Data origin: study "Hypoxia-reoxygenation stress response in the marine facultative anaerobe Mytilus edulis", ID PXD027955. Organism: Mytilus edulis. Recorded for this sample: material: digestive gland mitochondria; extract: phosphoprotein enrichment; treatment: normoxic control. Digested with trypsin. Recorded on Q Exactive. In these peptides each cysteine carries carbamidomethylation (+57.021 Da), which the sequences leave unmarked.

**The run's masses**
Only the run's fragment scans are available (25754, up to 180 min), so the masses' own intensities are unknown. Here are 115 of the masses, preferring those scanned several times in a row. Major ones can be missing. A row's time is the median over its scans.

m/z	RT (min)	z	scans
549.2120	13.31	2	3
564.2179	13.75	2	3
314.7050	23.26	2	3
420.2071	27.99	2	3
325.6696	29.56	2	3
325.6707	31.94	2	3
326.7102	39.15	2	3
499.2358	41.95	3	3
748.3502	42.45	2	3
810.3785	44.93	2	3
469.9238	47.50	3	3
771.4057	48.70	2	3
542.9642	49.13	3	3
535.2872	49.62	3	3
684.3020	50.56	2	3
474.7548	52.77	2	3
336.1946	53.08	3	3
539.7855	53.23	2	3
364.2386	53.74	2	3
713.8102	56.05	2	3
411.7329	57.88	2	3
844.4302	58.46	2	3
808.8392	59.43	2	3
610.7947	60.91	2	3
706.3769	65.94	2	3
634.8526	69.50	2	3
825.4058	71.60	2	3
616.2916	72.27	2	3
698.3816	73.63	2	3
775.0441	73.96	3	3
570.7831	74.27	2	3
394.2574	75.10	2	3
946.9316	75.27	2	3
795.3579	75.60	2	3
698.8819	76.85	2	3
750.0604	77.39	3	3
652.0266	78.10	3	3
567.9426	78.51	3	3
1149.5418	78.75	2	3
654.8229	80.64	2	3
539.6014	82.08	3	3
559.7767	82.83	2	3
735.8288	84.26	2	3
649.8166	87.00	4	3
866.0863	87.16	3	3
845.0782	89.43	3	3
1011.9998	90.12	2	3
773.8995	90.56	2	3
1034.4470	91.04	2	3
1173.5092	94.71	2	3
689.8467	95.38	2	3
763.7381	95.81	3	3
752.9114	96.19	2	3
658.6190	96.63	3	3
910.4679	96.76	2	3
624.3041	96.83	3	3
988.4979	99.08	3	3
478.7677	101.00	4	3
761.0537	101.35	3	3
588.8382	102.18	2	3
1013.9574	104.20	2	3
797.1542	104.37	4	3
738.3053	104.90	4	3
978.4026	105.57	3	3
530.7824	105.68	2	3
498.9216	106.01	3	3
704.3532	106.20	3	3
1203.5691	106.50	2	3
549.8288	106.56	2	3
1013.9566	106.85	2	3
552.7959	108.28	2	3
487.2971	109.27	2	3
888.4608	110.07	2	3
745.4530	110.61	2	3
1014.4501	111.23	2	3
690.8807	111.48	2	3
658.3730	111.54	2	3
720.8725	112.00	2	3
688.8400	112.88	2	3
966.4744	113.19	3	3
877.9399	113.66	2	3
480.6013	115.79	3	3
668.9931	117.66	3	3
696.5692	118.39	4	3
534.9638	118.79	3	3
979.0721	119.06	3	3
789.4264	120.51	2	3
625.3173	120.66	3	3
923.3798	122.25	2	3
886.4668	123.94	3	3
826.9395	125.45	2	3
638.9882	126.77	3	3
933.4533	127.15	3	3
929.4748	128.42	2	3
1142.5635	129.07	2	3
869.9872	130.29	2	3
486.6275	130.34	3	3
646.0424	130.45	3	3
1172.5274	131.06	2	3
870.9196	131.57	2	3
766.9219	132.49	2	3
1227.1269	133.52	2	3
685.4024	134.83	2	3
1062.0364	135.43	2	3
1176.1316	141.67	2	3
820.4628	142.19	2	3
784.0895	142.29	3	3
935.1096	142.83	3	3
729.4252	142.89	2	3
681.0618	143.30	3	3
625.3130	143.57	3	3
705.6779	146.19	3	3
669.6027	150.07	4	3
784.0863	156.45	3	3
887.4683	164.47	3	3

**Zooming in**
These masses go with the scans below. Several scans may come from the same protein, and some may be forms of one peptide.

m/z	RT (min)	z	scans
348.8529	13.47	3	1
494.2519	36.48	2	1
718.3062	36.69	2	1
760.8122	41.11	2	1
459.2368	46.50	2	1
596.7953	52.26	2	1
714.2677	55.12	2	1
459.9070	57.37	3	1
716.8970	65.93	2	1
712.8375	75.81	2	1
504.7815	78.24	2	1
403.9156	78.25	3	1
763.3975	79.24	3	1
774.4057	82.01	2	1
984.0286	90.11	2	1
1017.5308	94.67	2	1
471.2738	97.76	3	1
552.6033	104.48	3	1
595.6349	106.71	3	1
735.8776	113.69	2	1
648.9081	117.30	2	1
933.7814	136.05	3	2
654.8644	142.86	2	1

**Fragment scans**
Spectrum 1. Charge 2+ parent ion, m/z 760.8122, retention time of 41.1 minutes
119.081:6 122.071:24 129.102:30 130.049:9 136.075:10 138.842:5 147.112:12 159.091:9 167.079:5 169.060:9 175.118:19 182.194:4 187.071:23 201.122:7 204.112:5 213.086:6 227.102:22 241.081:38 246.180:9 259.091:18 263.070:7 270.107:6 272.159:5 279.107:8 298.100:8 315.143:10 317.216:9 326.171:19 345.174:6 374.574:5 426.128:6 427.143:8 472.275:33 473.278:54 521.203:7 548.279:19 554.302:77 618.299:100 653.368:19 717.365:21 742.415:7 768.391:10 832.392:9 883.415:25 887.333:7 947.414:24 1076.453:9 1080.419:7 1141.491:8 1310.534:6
Candidate sequences:
1. EGEEEDDVPM(ox)AQR (confidence 0.99)
Annotation: 175.118 -> y1; 618.299 -> y5; 717.365 -> y6; 832.392 -> y7; 947.414 -> y8; 1076.453 -> y9; 187.071 -> b2; 554.302 -> y5-CH4SO; 653.368 -> y6-CH4SO; 768.391 -> y7-CH4SO; 883.415 -> y8-CH4SO; 169.060 -> b2-H2O; 298.100 -> b3-H2O; 427.143 -> b4-H2O

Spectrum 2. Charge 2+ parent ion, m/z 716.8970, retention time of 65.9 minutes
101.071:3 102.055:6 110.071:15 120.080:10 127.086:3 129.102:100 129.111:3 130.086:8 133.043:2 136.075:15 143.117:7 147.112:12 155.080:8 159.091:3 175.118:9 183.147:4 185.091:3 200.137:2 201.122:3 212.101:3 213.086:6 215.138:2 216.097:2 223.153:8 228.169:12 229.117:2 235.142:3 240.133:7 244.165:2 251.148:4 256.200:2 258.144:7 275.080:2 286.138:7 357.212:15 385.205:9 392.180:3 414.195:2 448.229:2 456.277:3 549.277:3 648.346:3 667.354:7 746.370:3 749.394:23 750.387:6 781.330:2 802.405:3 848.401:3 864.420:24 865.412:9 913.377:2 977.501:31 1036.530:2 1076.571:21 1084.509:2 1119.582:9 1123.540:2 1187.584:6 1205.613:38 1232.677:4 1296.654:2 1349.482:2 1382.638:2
Candidate sequences:
1. VKEVIDTVTLCR (confidence 0.99)
Annotation: 175.118 -> y1; 448.229 -> y3; 549.277 -> y4; 648.346 -> y5; 749.394 -> y6; 864.420 -> y7; 977.501 -> y8; 1076.571 -> y9; 1205.613 -> y10; 667.354 -> y11^2+; 228.169 -> b2; 357.212 -> b3; 456.277 -> b4; 102.055 -> imm E; 129.111 -> imm R; 133.043 -> imm C(cam)

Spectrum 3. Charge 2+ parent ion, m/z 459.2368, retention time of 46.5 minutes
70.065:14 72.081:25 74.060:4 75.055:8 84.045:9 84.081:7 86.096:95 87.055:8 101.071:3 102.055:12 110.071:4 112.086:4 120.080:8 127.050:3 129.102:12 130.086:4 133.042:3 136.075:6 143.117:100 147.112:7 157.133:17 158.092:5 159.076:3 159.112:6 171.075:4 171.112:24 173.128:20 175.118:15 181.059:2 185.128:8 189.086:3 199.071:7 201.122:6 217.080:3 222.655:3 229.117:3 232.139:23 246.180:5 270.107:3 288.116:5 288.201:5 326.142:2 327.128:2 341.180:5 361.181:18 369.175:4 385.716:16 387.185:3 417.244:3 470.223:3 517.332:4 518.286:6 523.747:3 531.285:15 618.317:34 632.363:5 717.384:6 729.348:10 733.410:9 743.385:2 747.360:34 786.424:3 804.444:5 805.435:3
Candidate sequences:
1. GIESAVEGR (confidence 0.99)
Annotation: 175.118 -> y1; 232.139 -> y2; 361.181 -> y3; 531.285 -> y5; 618.317 -> y6; 747.360 -> y7; 171.112 -> b2; 387.185 -> b4; 158.092 -> y1-NH3; 729.348 -> y7-H2O; 369.175 -> b4-H2O; 143.117 -> a2; 159.076 -> int SA; 189.086 -> int ES-CO; 199.071 -> int ES-H2O; 201.122 -> int VE-CO; 217.080 -> int ES; 229.117 -> int VE; 270.107 -> int ESA-H2O; 288.116 -> int ESA; 72.081 -> imm V; 84.045 -> imm E-H2O; 86.096 -> imm L/I; 102.055 -> imm E; 112.086 -> imm R-NH3

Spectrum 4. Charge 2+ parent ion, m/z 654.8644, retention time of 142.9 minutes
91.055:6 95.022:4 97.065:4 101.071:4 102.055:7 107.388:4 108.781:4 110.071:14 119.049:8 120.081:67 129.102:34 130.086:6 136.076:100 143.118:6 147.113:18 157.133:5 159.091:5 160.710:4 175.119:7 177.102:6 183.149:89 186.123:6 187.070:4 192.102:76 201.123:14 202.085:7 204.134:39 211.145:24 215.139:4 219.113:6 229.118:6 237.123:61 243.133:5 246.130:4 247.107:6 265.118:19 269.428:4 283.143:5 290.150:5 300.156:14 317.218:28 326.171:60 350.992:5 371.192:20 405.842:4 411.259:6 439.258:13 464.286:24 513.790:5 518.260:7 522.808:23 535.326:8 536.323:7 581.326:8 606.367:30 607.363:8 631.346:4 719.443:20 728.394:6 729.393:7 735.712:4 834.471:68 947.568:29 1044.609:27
Candidate sequences:
1. YTPLDIAAFLGK (confidence 0.99)
Annotation: 147.113 -> y1; 204.134 -> y2; 317.218 -> y3; 464.286 -> y4; 535.326 -> y5; 719.443 -> y7; 834.471 -> y8; 1044.609 -> y10; 522.808 -> y10^2+; 265.118 -> b2; 129.102 -> y1-H2O; 130.086 -> y1-NH3; 186.123 -> y2-H2O; 247.107 -> b2-H2O; 237.123 -> a2; 183.149 -> int PL-CO; 201.123 -> int LD-CO; 211.145 -> int PL; 219.113 -> int AF; 229.118 -> int LD; 290.150 -> int AAF; 300.156 -> int DIA; 326.171 -> int PLD; 371.192 -> int DIAA; 439.258 -> int PLDI; 581.326 -> int PLDIAA; 120.081 -> imm F; 136.076 -> imm Y

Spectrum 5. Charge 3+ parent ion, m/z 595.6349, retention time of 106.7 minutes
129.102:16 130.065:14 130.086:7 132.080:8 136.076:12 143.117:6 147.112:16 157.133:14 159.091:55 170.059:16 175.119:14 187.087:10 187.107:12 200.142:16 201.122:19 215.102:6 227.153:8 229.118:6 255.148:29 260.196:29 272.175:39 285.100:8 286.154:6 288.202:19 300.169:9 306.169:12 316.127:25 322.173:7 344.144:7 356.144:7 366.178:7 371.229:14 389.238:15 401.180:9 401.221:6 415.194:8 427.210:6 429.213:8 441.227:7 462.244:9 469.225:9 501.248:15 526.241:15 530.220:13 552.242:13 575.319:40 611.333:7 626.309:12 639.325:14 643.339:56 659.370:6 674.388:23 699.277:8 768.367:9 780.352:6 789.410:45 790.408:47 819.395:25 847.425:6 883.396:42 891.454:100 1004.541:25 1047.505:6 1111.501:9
Candidate sequences:
1. ALM(ox)HGIEDIDVWELK (confidence 0.99)
Annotation: 147.112 -> y1; 260.196 -> y2; 389.238 -> y3; 575.319 -> y4; 674.388 -> y5; 789.410 -> y6; 469.225 -> b4; 526.241 -> b5; 639.325 -> b6; 768.367 -> b7; 883.396 -> b8; 1111.501 -> b10; 129.102 -> y1-H2O; 130.086 -> y1-NH3; 371.229 -> y3-H2O; 462.244 -> b5-CH4SO; 819.395 -> b8-CH4SO; 1047.505 -> b10-CH4SO; 157.133 -> a2; 441.227 -> a4; 611.333 -> a6; 344.144 -> int DID; 401.180 -> int DVW; 415.194 -> int VWE; 429.213 -> int WEL; 530.220 -> int DVWE; 159.091 -> imm W

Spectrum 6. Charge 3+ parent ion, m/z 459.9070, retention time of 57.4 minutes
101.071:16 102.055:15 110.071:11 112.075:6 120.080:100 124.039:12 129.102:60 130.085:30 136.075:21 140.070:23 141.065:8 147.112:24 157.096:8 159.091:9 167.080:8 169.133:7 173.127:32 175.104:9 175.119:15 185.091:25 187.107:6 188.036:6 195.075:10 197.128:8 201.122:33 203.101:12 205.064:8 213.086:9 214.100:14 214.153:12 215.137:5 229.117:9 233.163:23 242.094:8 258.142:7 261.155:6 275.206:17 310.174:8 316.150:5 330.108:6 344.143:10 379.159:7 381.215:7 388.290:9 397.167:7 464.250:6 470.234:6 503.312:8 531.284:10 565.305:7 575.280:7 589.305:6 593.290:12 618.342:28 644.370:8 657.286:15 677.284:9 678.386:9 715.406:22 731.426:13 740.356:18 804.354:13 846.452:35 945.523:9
Candidate sequences:
1. ETTTVDIDDIKK (confidence 0.99)
Annotation: 147.112 -> y1; 275.206 -> y2; 388.290 -> y3; 503.312 -> y4; 618.342 -> y5; 731.426 -> y6; 846.452 -> y7; 945.523 -> y8; 129.102 -> y1-H2O; 130.085 -> y1-NH3; 565.305 -> y10-H2O^2+; 213.086 -> b2-H2O; 102.055 -> a1; 203.101 -> a2; 316.150 -> int TVD; 344.143 -> int DID

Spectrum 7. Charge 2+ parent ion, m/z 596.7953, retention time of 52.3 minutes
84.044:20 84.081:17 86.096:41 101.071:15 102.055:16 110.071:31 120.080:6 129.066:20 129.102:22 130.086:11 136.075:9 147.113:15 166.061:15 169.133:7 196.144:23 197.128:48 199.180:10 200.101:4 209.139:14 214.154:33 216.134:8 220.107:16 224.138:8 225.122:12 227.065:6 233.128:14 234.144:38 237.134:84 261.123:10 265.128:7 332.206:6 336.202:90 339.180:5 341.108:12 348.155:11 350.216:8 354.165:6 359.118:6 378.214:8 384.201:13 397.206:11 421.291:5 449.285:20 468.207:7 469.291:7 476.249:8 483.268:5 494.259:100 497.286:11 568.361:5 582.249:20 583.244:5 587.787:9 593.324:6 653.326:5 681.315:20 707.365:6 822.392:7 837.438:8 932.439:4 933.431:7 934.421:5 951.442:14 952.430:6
Candidate sequences:
1. QIEDNVPYSK (confidence 0.99)
Annotation: 147.113 -> y1; 234.144 -> y2; 397.206 -> y3; 494.259 -> y4; 593.324 -> y5; 707.365 -> y6; 822.392 -> y7; 951.442 -> y8; 129.102 -> y1-H2O; 130.086 -> y1-NH3; 216.134 -> y2-H2O; 476.249 -> y4-H2O; 933.431 -> y8-H2O; 934.421 -> y8-NH3; 224.138 -> b2-H2O; 225.122 -> b2-NH3; 354.165 -> b3-NH3; 468.207 -> b4-H2O; 582.249 -> b5-H2O; 583.244 -> b5-NH3; 681.315 -> b6-H2O; 101.071 -> a1; 214.154 -> a2; 587.787 -> parent-H2O^2+; 169.133 -> int VP-CO; 197.128 -> int VP; 233.128 -> int PY-CO; 261.123 -> int PY; 341.108 -> int EDN-H2O; 348.155 -> int PYS; 359.118 -> int EDN; 84.044 -> imm E-H2O; 84.081 -> imm K-NH3; 86.096 -> imm L/I; 102.055 -> imm E; 136.075 -> imm Y

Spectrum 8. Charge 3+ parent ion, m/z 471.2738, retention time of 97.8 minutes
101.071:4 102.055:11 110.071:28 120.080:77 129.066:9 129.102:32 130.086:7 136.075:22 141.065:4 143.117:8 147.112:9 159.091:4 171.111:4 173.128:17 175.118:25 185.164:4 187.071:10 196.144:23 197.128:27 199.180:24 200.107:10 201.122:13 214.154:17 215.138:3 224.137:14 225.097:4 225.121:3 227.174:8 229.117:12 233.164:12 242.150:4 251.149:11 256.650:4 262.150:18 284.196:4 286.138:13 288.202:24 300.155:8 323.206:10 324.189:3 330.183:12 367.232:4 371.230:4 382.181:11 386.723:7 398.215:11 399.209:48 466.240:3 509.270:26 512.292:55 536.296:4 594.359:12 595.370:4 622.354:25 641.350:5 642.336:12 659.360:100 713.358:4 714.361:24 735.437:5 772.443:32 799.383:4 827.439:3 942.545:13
Candidate sequences:
1. QLVEGLIFLHSR (confidence 0.99)
Annotation: 175.118 -> y1; 262.150 -> y2; 399.209 -> y3; 200.107 -> y3^2+; 512.292 -> y4; 256.650 -> y4^2+; 659.360 -> y5; 330.183 -> y5^2+; 772.443 -> y6; 386.723 -> y6^2+; 942.545 -> y8; 536.296 -> y9^2+; 242.150 -> b2; 382.181 -> y3-NH3; 641.350 -> y5-H2O; 642.336 -> y5-NH3; 224.137 -> b2-H2O; 225.121 -> b2-NH3; 323.206 -> b3-H2O; 324.189 -> b3-NH3; 509.270 -> b5-H2O; 622.354 -> b6-H2O; 735.437 -> b7-H2O; 101.071 -> a1; 214.154 -> a2; 143.117 -> int GL-CO; 171.111 -> int GL; 187.071 -> int EG; 199.180 -> int LI-CO; 201.122 -> int VE-CO; 225.097 -> int HS; 227.174 -> int LI; 229.117 -> int VE; 251.149 -> int LH; 284.196 -> int GLI; 286.138 -> int VEG; 300.155 -> int EGL; 398.215 -> int FLH; 102.055 -> imm E; 110.071 -> imm H; 120.080 -> imm F

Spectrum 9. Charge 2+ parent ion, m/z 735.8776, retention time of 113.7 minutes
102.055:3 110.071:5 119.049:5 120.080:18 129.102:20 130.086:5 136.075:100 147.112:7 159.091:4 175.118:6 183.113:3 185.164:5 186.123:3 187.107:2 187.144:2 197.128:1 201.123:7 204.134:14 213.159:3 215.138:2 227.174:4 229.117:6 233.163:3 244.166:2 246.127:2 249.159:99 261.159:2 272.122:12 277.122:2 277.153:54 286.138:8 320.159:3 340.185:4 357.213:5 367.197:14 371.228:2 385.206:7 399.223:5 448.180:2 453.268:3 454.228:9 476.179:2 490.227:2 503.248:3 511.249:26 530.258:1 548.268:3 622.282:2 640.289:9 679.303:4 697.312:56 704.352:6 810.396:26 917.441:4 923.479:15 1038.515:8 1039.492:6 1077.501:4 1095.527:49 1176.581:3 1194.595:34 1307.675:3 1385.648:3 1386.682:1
Candidate sequences:
1. YLVGDLLGEGSYGK (confidence 0.99)
Annotation: 147.112 -> y1; 204.134 -> y2; 367.197 -> y3; 454.228 -> y4; 511.249 -> y5; 640.289 -> y6; 697.312 -> y7; 810.396 -> y8; 923.479 -> y9; 1038.515 -> y10; 1095.527 -> y11; 1194.595 -> y12; 1307.675 -> y13; 277.153 -> b2; 548.268 -> b5; 129.102 -> y1-H2O; 130.086 -> y1-NH3; 186.123 -> y2-H2O; 187.107 -> y2-NH3; 622.282 -> y6-H2O; 679.303 -> y7-H2O; 1176.581 -> y12-H2O; 530.258 -> b5-H2O; 249.159 -> a2; 185.164 -> int LV-CO; 201.123 -> int DL-CO; 213.159 -> int LV; 227.174 -> int LL; 229.117 -> int DL; 272.122 -> int VGD; 286.138 -> int GDL; 385.206 -> int LVGD; 399.223 -> int GDLL; 102.055 -> imm E; 136.075 -> imm Y

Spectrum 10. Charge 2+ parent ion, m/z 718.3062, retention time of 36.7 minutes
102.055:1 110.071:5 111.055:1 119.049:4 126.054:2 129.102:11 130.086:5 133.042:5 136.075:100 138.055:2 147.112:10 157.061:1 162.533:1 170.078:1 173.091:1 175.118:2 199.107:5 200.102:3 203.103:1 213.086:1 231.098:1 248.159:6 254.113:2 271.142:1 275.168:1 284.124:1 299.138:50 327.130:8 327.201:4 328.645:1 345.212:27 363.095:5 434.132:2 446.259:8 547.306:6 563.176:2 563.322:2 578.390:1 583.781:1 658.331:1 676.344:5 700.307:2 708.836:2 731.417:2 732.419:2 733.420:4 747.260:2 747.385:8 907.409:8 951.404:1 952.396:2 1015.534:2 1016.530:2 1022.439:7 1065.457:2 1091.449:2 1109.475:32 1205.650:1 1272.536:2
Candidate sequences:
1. YYSDCAETTPTK (confidence 0.99)
Annotation: 147.112 -> y1; 248.159 -> y2; 345.212 -> y3; 446.259 -> y4; 547.306 -> y5; 676.344 -> y6; 747.385 -> y7; 907.409 -> y8; 1022.439 -> y9; 1109.475 -> y10; 1272.536 -> y11; 327.130 -> b2; 129.102 -> y1-H2O; 130.086 -> y1-NH3; 327.201 -> y3-H2O; 658.331 -> y6-H2O; 299.138 -> a2; 199.107 -> int TP; 203.103 -> int TT; 213.086 -> int ET-H2O; 231.098 -> int ET; 363.095 -> int SDC; 434.132 -> int SDCA; 102.055 -> imm E; 133.042 -> imm C(cam); 136.075 -> imm Y

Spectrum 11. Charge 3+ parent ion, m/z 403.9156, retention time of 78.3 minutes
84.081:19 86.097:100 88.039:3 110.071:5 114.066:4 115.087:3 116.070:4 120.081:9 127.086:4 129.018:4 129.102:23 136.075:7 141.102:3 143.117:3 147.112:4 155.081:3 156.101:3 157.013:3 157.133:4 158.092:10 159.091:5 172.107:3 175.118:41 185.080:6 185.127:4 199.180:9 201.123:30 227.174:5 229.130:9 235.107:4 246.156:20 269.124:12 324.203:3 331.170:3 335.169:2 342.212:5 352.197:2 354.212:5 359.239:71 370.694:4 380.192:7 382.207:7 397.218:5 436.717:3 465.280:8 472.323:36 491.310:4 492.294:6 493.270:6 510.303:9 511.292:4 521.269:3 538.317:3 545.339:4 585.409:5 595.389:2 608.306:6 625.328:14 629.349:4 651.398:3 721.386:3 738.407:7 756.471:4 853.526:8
Candidate sequences:
1. DIKPGNLLLAR (confidence 0.99)
Annotation: 175.118 -> y1; 246.156 -> y2; 359.239 -> y3; 472.323 -> y4; 585.409 -> y5; 756.471 -> y7; 853.526 -> y8; 491.310 -> y9^2+; 625.328 -> b6; 738.407 -> b7; 158.092 -> y1-NH3; 229.130 -> y2-NH3; 342.212 -> y3-NH3; 608.306 -> b6-NH3; 721.386 -> b7-NH3; 88.039 -> a1; 201.123 -> a2; 127.086 -> int PG-CO; 155.081 -> int PG; 157.133 -> int LA-CO; 185.127 -> int LA; 199.180 -> int LL-CO; 227.174 -> int LL; 269.124 -> int PGN; 382.207 -> int PGNL; 397.218 -> int KPGN; 84.081 -> imm K-NH3; 86.097 -> imm L/I

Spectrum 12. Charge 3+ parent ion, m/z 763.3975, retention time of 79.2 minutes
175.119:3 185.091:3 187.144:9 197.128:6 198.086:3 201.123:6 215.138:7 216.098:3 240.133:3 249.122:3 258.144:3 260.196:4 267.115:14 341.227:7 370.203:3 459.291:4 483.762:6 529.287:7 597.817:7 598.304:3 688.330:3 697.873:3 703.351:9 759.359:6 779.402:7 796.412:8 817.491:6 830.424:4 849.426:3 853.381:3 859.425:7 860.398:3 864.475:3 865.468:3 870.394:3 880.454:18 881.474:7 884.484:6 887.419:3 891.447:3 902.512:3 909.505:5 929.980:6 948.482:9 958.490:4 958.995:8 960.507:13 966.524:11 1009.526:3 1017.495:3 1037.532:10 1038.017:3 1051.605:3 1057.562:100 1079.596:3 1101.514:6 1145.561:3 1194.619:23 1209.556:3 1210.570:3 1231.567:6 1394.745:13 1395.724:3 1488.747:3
Candidate sequences:
1. LTGTGVTTYSLHPGSINTELAR (confidence 0.90)
Annotation: 175.119 -> y1; 960.507 -> y9; 1057.562 -> y10; 529.287 -> y10^2+; 1194.619 -> y11; 597.817 -> y11^2+; 1394.745 -> y13; 697.873 -> y13^2+; 779.402 -> y14^2+; 880.454 -> y16^2+; 929.980 -> y17^2+; 958.490 -> y18^2+; 1037.532 -> y20^2+; 215.138 -> b2; 341.227 -> y3-H2O; 197.128 -> b2-H2O; 187.144 -> a2; 198.086 -> int NT-H2O; 201.123 -> int VT; 216.098 -> int NT; 240.133 -> int TGV-H2O; 258.144 -> int TGV

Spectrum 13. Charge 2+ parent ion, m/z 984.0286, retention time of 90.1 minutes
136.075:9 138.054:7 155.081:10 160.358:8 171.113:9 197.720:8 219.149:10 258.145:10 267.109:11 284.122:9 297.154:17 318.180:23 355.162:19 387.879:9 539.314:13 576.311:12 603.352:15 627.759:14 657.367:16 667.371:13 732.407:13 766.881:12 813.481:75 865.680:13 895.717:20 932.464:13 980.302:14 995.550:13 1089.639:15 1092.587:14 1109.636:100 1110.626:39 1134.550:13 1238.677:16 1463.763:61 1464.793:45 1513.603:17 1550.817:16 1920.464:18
Candidate sequences:
1. GLFVSPGAEPAQPIASAVQK (confidence 0.90)
Annotation: 603.352 -> y6; 813.481 -> y8; 1109.636 -> y11; 1238.677 -> y12; 1463.763 -> y15; 732.407 -> y15^2+; 1550.817 -> y16; 171.113 -> b2; 318.180 -> b3; 258.145 -> y2-NH3; 995.550 -> y10-NH3; 1092.587 -> y11-NH3; 155.081 -> int PG; 297.154 -> int PAQ; 355.162 -> int PGAE

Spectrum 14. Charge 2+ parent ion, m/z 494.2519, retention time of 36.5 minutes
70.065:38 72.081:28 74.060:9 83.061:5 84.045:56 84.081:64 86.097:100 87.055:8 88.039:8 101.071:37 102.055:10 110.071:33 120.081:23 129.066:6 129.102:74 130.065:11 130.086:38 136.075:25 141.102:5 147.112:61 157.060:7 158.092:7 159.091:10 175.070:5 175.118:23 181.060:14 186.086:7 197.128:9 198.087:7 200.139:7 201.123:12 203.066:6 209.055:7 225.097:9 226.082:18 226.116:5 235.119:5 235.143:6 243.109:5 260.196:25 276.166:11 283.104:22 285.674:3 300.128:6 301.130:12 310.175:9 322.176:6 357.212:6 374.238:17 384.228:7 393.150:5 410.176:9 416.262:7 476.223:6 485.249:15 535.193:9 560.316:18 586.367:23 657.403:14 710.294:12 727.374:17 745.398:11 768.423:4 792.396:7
Candidate sequences:
1. QNGQWNIK (confidence 0.99)
Annotation: 147.112 -> y1; 260.196 -> y2; 374.238 -> y3; 560.316 -> y4; 745.398 -> y6; 243.109 -> b2; 300.128 -> b3; 129.102 -> y1-H2O; 130.086 -> y1-NH3; 357.212 -> y3-NH3; 225.097 -> b2-H2O; 226.082 -> b2-NH3; 283.104 -> b3-NH3; 410.176 -> b4-H2O; 710.294 -> b6-H2O; 101.071 -> a1; 485.249 -> parent-H2O^2+; 84.045 -> imm Q-NH3; 84.081 -> imm K-NH3; 86.097 -> imm L/I; 87.055 -> imm N; 159.091 -> imm W

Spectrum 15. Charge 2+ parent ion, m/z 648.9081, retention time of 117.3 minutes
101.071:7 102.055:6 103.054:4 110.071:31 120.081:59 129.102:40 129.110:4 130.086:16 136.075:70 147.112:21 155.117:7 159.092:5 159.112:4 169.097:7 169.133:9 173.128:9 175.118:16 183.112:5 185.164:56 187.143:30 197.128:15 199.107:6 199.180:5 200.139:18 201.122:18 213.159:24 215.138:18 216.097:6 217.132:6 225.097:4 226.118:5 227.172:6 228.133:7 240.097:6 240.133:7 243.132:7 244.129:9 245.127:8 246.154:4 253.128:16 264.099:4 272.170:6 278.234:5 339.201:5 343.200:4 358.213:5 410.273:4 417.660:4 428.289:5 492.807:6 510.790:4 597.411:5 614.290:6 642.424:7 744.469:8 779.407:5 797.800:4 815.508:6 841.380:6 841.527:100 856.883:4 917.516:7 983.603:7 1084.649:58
Candidate sequences:
1. VLSGVPFIVLPR (confidence 0.80)
2. another sequence or form (confidence 0.20)
Annotation: 175.118 -> y1; 272.170 -> y2; 597.411 -> y5; 744.469 -> y6; 841.527 -> y7; 1084.649 -> y10; 213.159 -> b2; 339.201 -> b4-H2O; 185.164 -> a2; 226.118 -> int SGV-H2O; 244.129 -> int SGV; 358.213 -> int PFI; 120.081 -> imm F

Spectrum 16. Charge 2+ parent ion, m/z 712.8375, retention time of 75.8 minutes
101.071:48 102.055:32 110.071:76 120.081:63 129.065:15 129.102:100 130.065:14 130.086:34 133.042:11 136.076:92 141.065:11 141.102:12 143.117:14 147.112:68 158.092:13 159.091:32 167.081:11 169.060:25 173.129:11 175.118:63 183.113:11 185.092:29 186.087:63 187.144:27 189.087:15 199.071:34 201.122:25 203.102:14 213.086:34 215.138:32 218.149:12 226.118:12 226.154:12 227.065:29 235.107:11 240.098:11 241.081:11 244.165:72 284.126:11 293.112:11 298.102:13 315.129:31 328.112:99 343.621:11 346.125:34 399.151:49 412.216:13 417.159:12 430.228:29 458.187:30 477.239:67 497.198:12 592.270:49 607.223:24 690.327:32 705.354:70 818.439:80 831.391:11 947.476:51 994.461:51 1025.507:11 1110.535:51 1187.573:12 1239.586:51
Candidate sequences:
1. GQEYELLDTSNR (confidence 0.99)
Annotation: 175.118 -> y1; 477.239 -> y4; 592.270 -> y5; 705.354 -> y6; 818.439 -> y7; 947.476 -> y8; 1110.535 -> y9; 1239.586 -> y10; 186.087 -> b2; 315.129 -> b3; 169.060 -> b2-NH3; 298.102 -> b3-NH3; 158.092 -> a2; 101.071 -> imm Q; 102.055 -> imm E; 136.076 -> imm Y

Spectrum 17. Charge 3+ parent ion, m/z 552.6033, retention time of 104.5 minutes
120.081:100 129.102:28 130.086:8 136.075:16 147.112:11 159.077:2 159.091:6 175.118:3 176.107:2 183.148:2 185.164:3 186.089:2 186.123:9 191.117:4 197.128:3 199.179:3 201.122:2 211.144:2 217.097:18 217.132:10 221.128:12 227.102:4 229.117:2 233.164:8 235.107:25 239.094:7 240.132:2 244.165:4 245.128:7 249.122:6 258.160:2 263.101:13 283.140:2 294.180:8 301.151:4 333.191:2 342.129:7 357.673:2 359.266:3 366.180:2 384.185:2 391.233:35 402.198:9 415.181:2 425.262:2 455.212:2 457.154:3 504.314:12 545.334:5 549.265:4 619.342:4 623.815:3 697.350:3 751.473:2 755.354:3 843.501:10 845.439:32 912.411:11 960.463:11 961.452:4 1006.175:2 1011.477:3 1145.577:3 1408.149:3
Candidate sequences:
1. FDFTGKDPEDLPFK (confidence 0.99)
Annotation: 147.112 -> y1; 294.180 -> y2; 391.233 -> y3; 504.314 -> y4; 619.342 -> y5; 845.439 -> y7; 960.463 -> y8; 1145.577 -> y10; 623.815 -> y11^2+; 697.350 -> y12^2+; 263.101 -> b2; 129.102 -> y1-H2O; 130.086 -> y1-NH3; 366.180 -> y6-NH3^2+; 235.107 -> a2; 159.077 -> int TG; 183.148 -> int LP-CO; 186.123 -> int GK; 201.122 -> int DL-CO; 211.144 -> int LP; 217.132 -> int PF-CO; 221.128 -> int FT-CO; 227.102 -> int PE; 229.117 -> int DL; 245.128 -> int PF; 249.122 -> int FT; 301.151 -> int GKD; 342.129 -> int DPE; 402.198 -> int TGKD; 455.212 -> int PEDL; 457.154 -> int DPED; 120.081 -> imm F

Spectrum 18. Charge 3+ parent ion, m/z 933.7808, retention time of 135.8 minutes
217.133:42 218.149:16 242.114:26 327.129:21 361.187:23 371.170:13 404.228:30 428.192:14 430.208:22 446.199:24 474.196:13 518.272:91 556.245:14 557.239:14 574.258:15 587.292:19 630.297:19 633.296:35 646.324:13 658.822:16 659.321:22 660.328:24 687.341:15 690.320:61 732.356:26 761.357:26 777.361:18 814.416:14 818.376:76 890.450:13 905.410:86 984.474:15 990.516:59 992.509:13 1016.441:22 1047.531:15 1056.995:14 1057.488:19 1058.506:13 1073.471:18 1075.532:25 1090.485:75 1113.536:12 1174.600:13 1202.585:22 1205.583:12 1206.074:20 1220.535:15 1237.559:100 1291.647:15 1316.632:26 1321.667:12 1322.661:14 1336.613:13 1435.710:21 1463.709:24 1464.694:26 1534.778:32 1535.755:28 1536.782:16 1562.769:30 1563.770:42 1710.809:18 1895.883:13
Candidate sequences: unassigned

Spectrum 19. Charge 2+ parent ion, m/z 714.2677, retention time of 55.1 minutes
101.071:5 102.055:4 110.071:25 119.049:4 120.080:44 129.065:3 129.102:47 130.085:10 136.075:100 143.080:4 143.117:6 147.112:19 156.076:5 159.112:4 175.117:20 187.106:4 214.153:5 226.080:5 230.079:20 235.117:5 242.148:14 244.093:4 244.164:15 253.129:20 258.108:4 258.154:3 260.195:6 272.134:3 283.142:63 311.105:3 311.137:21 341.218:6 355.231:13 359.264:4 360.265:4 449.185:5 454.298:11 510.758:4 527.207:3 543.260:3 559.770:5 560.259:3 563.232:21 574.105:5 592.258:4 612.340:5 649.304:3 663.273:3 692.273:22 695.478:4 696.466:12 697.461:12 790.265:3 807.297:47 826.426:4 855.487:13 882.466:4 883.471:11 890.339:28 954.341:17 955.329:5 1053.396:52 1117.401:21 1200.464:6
Candidate sequences:
1. YFYM(ox)DENCNR (confidence 0.99)
Annotation: 175.117 -> y1; 449.185 -> y3; 563.232 -> y4; 692.273 -> y5; 807.297 -> y6; 954.341 -> y7; 1117.401 -> y8; 311.137 -> b2; 272.134 -> y2-NH3; 790.265 -> y6-NH3; 890.339 -> y7-CH4SO; 1053.396 -> y8-CH4SO; 1200.464 -> y9-CH4SO; 283.142 -> a2; 226.080 -> int EN-H2O; 244.093 -> int EN; 311.105 -> int YM(ox); 102.055 -> imm E; 120.080 -> imm F; 136.075 -> imm Y

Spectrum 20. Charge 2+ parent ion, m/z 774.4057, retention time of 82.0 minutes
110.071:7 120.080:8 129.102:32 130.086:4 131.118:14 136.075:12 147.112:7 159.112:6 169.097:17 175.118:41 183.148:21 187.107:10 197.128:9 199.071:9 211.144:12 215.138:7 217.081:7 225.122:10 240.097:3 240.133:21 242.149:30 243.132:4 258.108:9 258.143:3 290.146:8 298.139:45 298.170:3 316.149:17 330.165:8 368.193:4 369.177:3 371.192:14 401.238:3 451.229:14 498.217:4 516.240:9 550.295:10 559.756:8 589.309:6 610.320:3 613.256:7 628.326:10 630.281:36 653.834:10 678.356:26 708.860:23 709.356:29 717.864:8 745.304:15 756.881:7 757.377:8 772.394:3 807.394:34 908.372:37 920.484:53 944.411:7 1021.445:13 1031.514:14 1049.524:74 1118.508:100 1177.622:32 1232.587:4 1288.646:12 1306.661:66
Candidate sequences:
1. IQEKELEQVFER (confidence 0.99)
Annotation: 175.118 -> y1; 451.229 -> y3; 550.295 -> y4; 678.356 -> y5; 807.394 -> y6; 920.484 -> y7; 1049.524 -> y8; 1177.622 -> y9; 589.309 -> y9^2+; 1306.661 -> y10; 653.834 -> y10^2+; 717.864 -> y11^2+; 242.149 -> b2; 371.192 -> b3; 628.326 -> b5; 1031.514 -> y8-H2O; 1288.646 -> y10-H2O; 708.860 -> y11-H2O^2+; 709.356 -> y11-NH3^2+; 225.122 -> b2-NH3; 610.320 -> b5-H2O; 215.138 -> int EL-CO; 240.097 -> int QE-H2O; 240.133 -> int EK-H2O; 243.132 -> int EL; 258.108 -> int QE; 258.143 -> int EK; 120.080 -> imm F

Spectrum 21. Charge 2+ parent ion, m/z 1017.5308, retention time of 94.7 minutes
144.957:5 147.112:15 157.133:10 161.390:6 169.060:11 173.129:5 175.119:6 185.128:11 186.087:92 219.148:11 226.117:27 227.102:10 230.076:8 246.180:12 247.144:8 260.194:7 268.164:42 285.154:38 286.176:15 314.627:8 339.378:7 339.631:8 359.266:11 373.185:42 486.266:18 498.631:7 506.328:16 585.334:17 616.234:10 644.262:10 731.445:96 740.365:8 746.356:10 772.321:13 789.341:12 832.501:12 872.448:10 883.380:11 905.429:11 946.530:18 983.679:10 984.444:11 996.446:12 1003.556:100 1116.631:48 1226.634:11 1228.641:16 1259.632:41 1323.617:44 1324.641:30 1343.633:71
Candidate sequences: no confident match

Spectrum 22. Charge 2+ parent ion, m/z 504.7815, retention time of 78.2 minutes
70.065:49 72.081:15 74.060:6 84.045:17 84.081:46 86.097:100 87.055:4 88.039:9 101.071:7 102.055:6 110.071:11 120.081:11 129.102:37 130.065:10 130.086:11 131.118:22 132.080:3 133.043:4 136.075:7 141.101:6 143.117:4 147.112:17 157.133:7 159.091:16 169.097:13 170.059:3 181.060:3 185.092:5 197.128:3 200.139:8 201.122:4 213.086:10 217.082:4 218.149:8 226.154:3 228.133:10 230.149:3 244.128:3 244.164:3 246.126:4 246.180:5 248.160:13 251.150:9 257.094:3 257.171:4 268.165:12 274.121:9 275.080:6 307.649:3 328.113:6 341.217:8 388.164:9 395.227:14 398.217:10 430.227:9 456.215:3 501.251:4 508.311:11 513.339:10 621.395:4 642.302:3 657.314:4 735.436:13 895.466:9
Candidate sequences:
1. LCNILFTK (confidence 0.99)
Annotation: 147.112 -> y1; 248.160 -> y2; 395.227 -> y3; 508.311 -> y4; 621.395 -> y5; 735.436 -> y6; 895.466 -> y7; 274.121 -> b2; 388.164 -> b3; 501.251 -> b4; 129.102 -> y1-H2O; 130.086 -> y1-NH3; 230.149 -> y2-H2O; 246.126 -> a2; 341.217 -> int NIL; 74.060 -> imm T; 84.081 -> imm K-NH3; 86.097 -> imm L/I; 87.055 -> imm N; 120.081 -> imm F; 133.043 -> imm C(cam)

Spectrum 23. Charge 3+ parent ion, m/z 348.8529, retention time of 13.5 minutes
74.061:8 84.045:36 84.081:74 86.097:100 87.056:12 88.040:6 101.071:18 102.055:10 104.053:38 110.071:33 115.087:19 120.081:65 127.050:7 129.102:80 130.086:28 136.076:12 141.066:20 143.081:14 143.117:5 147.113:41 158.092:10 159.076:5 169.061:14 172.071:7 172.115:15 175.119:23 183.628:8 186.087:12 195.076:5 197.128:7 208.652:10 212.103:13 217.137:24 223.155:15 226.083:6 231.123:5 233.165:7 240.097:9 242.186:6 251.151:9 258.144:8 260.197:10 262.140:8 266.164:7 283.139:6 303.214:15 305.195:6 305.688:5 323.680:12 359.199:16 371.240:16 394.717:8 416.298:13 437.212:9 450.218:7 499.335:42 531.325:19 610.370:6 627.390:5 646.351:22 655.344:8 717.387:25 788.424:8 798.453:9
Candidate sequences:
1. ANAAADDIKR (confidence 0.99)
Annotation: 175.119 -> y1; 303.214 -> y2; 416.298 -> y3; 208.652 -> y3^2+; 531.325 -> y4; 266.164 -> y4^2+; 646.351 -> y5; 323.680 -> y5^2+; 717.387 -> y6; 359.199 -> y6^2+; 788.424 -> y7; 394.717 -> y7^2+; 186.087 -> b2; 169.061 -> b2-NH3; 240.097 -> b3-NH3; 158.092 -> a2; 84.081 -> imm K-NH3; 86.097 -> imm L/I; 87.056 -> imm N; 88.040 -> imm D

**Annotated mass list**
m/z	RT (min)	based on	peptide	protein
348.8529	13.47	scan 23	ANAAADDIKR	RDH12 (A0A8S3UEN6)
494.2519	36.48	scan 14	QNGQWNIK	Flavin-containing monooxygenase (A0A8S3RID3)
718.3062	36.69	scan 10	YYSDCAETTPTK	RDH12 (A0A8S3UEN6)
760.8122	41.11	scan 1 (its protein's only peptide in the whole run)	EGEEEDDVPM(ox)AQR	SPAG9 (A0A8S3RA38) (rests on one peptide)
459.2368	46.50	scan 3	GIESAVEGR	MICOS complex subunit MIC60 (A0A8S3TUH2)
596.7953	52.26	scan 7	QIEDNVPYSK	MICOS complex subunit MIC60 (A0A8S3TUH2)
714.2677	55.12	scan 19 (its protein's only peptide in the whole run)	YFYM(ox)DENCNR	CUB domain-containing protein (A0A8S3S1G3) (rests on one peptide)
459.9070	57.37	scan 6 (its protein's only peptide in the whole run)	ETTTVDIDDIKK	Ig-like domain-containing protein (A0A8S3T9S1) (rests on one peptide)
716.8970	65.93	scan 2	VKEVIDTVTLCR	non-specific serine/threonine protein kinase (A0A8S3SA43)
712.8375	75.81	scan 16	GQEYELLDTSNR	DST (A0A8S3QHD7)
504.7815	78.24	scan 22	LCNILFTK	RDH12 (A0A8S3UEN6)
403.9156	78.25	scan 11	DIKPGNLLLAR	non-specific serine/threonine protein kinase (A0A8S3SA43)
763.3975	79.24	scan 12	LTGTGVTTYSLHPGSINTELAR	RDH12 (A0A8S3UEN6)
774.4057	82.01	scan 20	IQEKELEQVFER	MICOS complex subunit MIC60 (A0A8S3TUH2)
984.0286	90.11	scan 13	GLFVSPGAEPAQPIASAVQK	DST (A0A8S3QHD7)
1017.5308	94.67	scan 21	no label	-
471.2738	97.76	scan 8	QLVEGLIFLHSR	non-specific serine/threonine protein kinase (A0A8S3SA43)
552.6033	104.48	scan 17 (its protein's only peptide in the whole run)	FDFTGKDPEDLPFK	CRK (A0A8S3T335) (rests on one peptide)
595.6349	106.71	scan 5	ALM(ox)HGIEDIDVWELK	MICOS complex subunit MIC60 (A0A8S3TUH2)
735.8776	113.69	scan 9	YLVGDLLGEGSYGK	non-specific serine/threonine protein kinase (A0A8S3SA43)
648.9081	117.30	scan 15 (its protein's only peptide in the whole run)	VLSGVPFIVLPR (uncertain)	Uncharacterized protein (A0A8S3SGV1), if the peptide is right (rests on one peptide)
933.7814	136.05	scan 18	no label	-
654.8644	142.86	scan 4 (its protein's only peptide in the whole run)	YTPLDIAAFLGK	Novel STAND NTPase 3 domain-containing protein (A0A8S3QQT0) (rests on one peptide)

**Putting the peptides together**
- Scans 2, 8, 9 and 11: 4 peptides of non-specific serine/threonine protein kinase (MEDL_32151, A0A8S3SA43). These scans cover residues 65-90, 175-186 and 192-202 of its 416 residues.
- Scans 3, 5, 7 and 20: 4 peptides of MICOS complex subunit MIC60 (MEDL_49631, A0A8S3TUH2). These scans cover residues 71-80, 455-466, 492-500 and 523-537 of its 704 residues.
- Scans 10, 12, 22 and 23: 4 peptides of RDH12 (MEDL_53201, A0A8S3UEN6). These scans cover residues 85-94, 216-223, 229-250 and 297-308 of its 329 residues.
- Scans 13 and 16: 2 peptides of DST (MEDL_9185, A0A8S3QHD7). These scans cover residues 794-805 and 1757-1776 of its 2790 residues.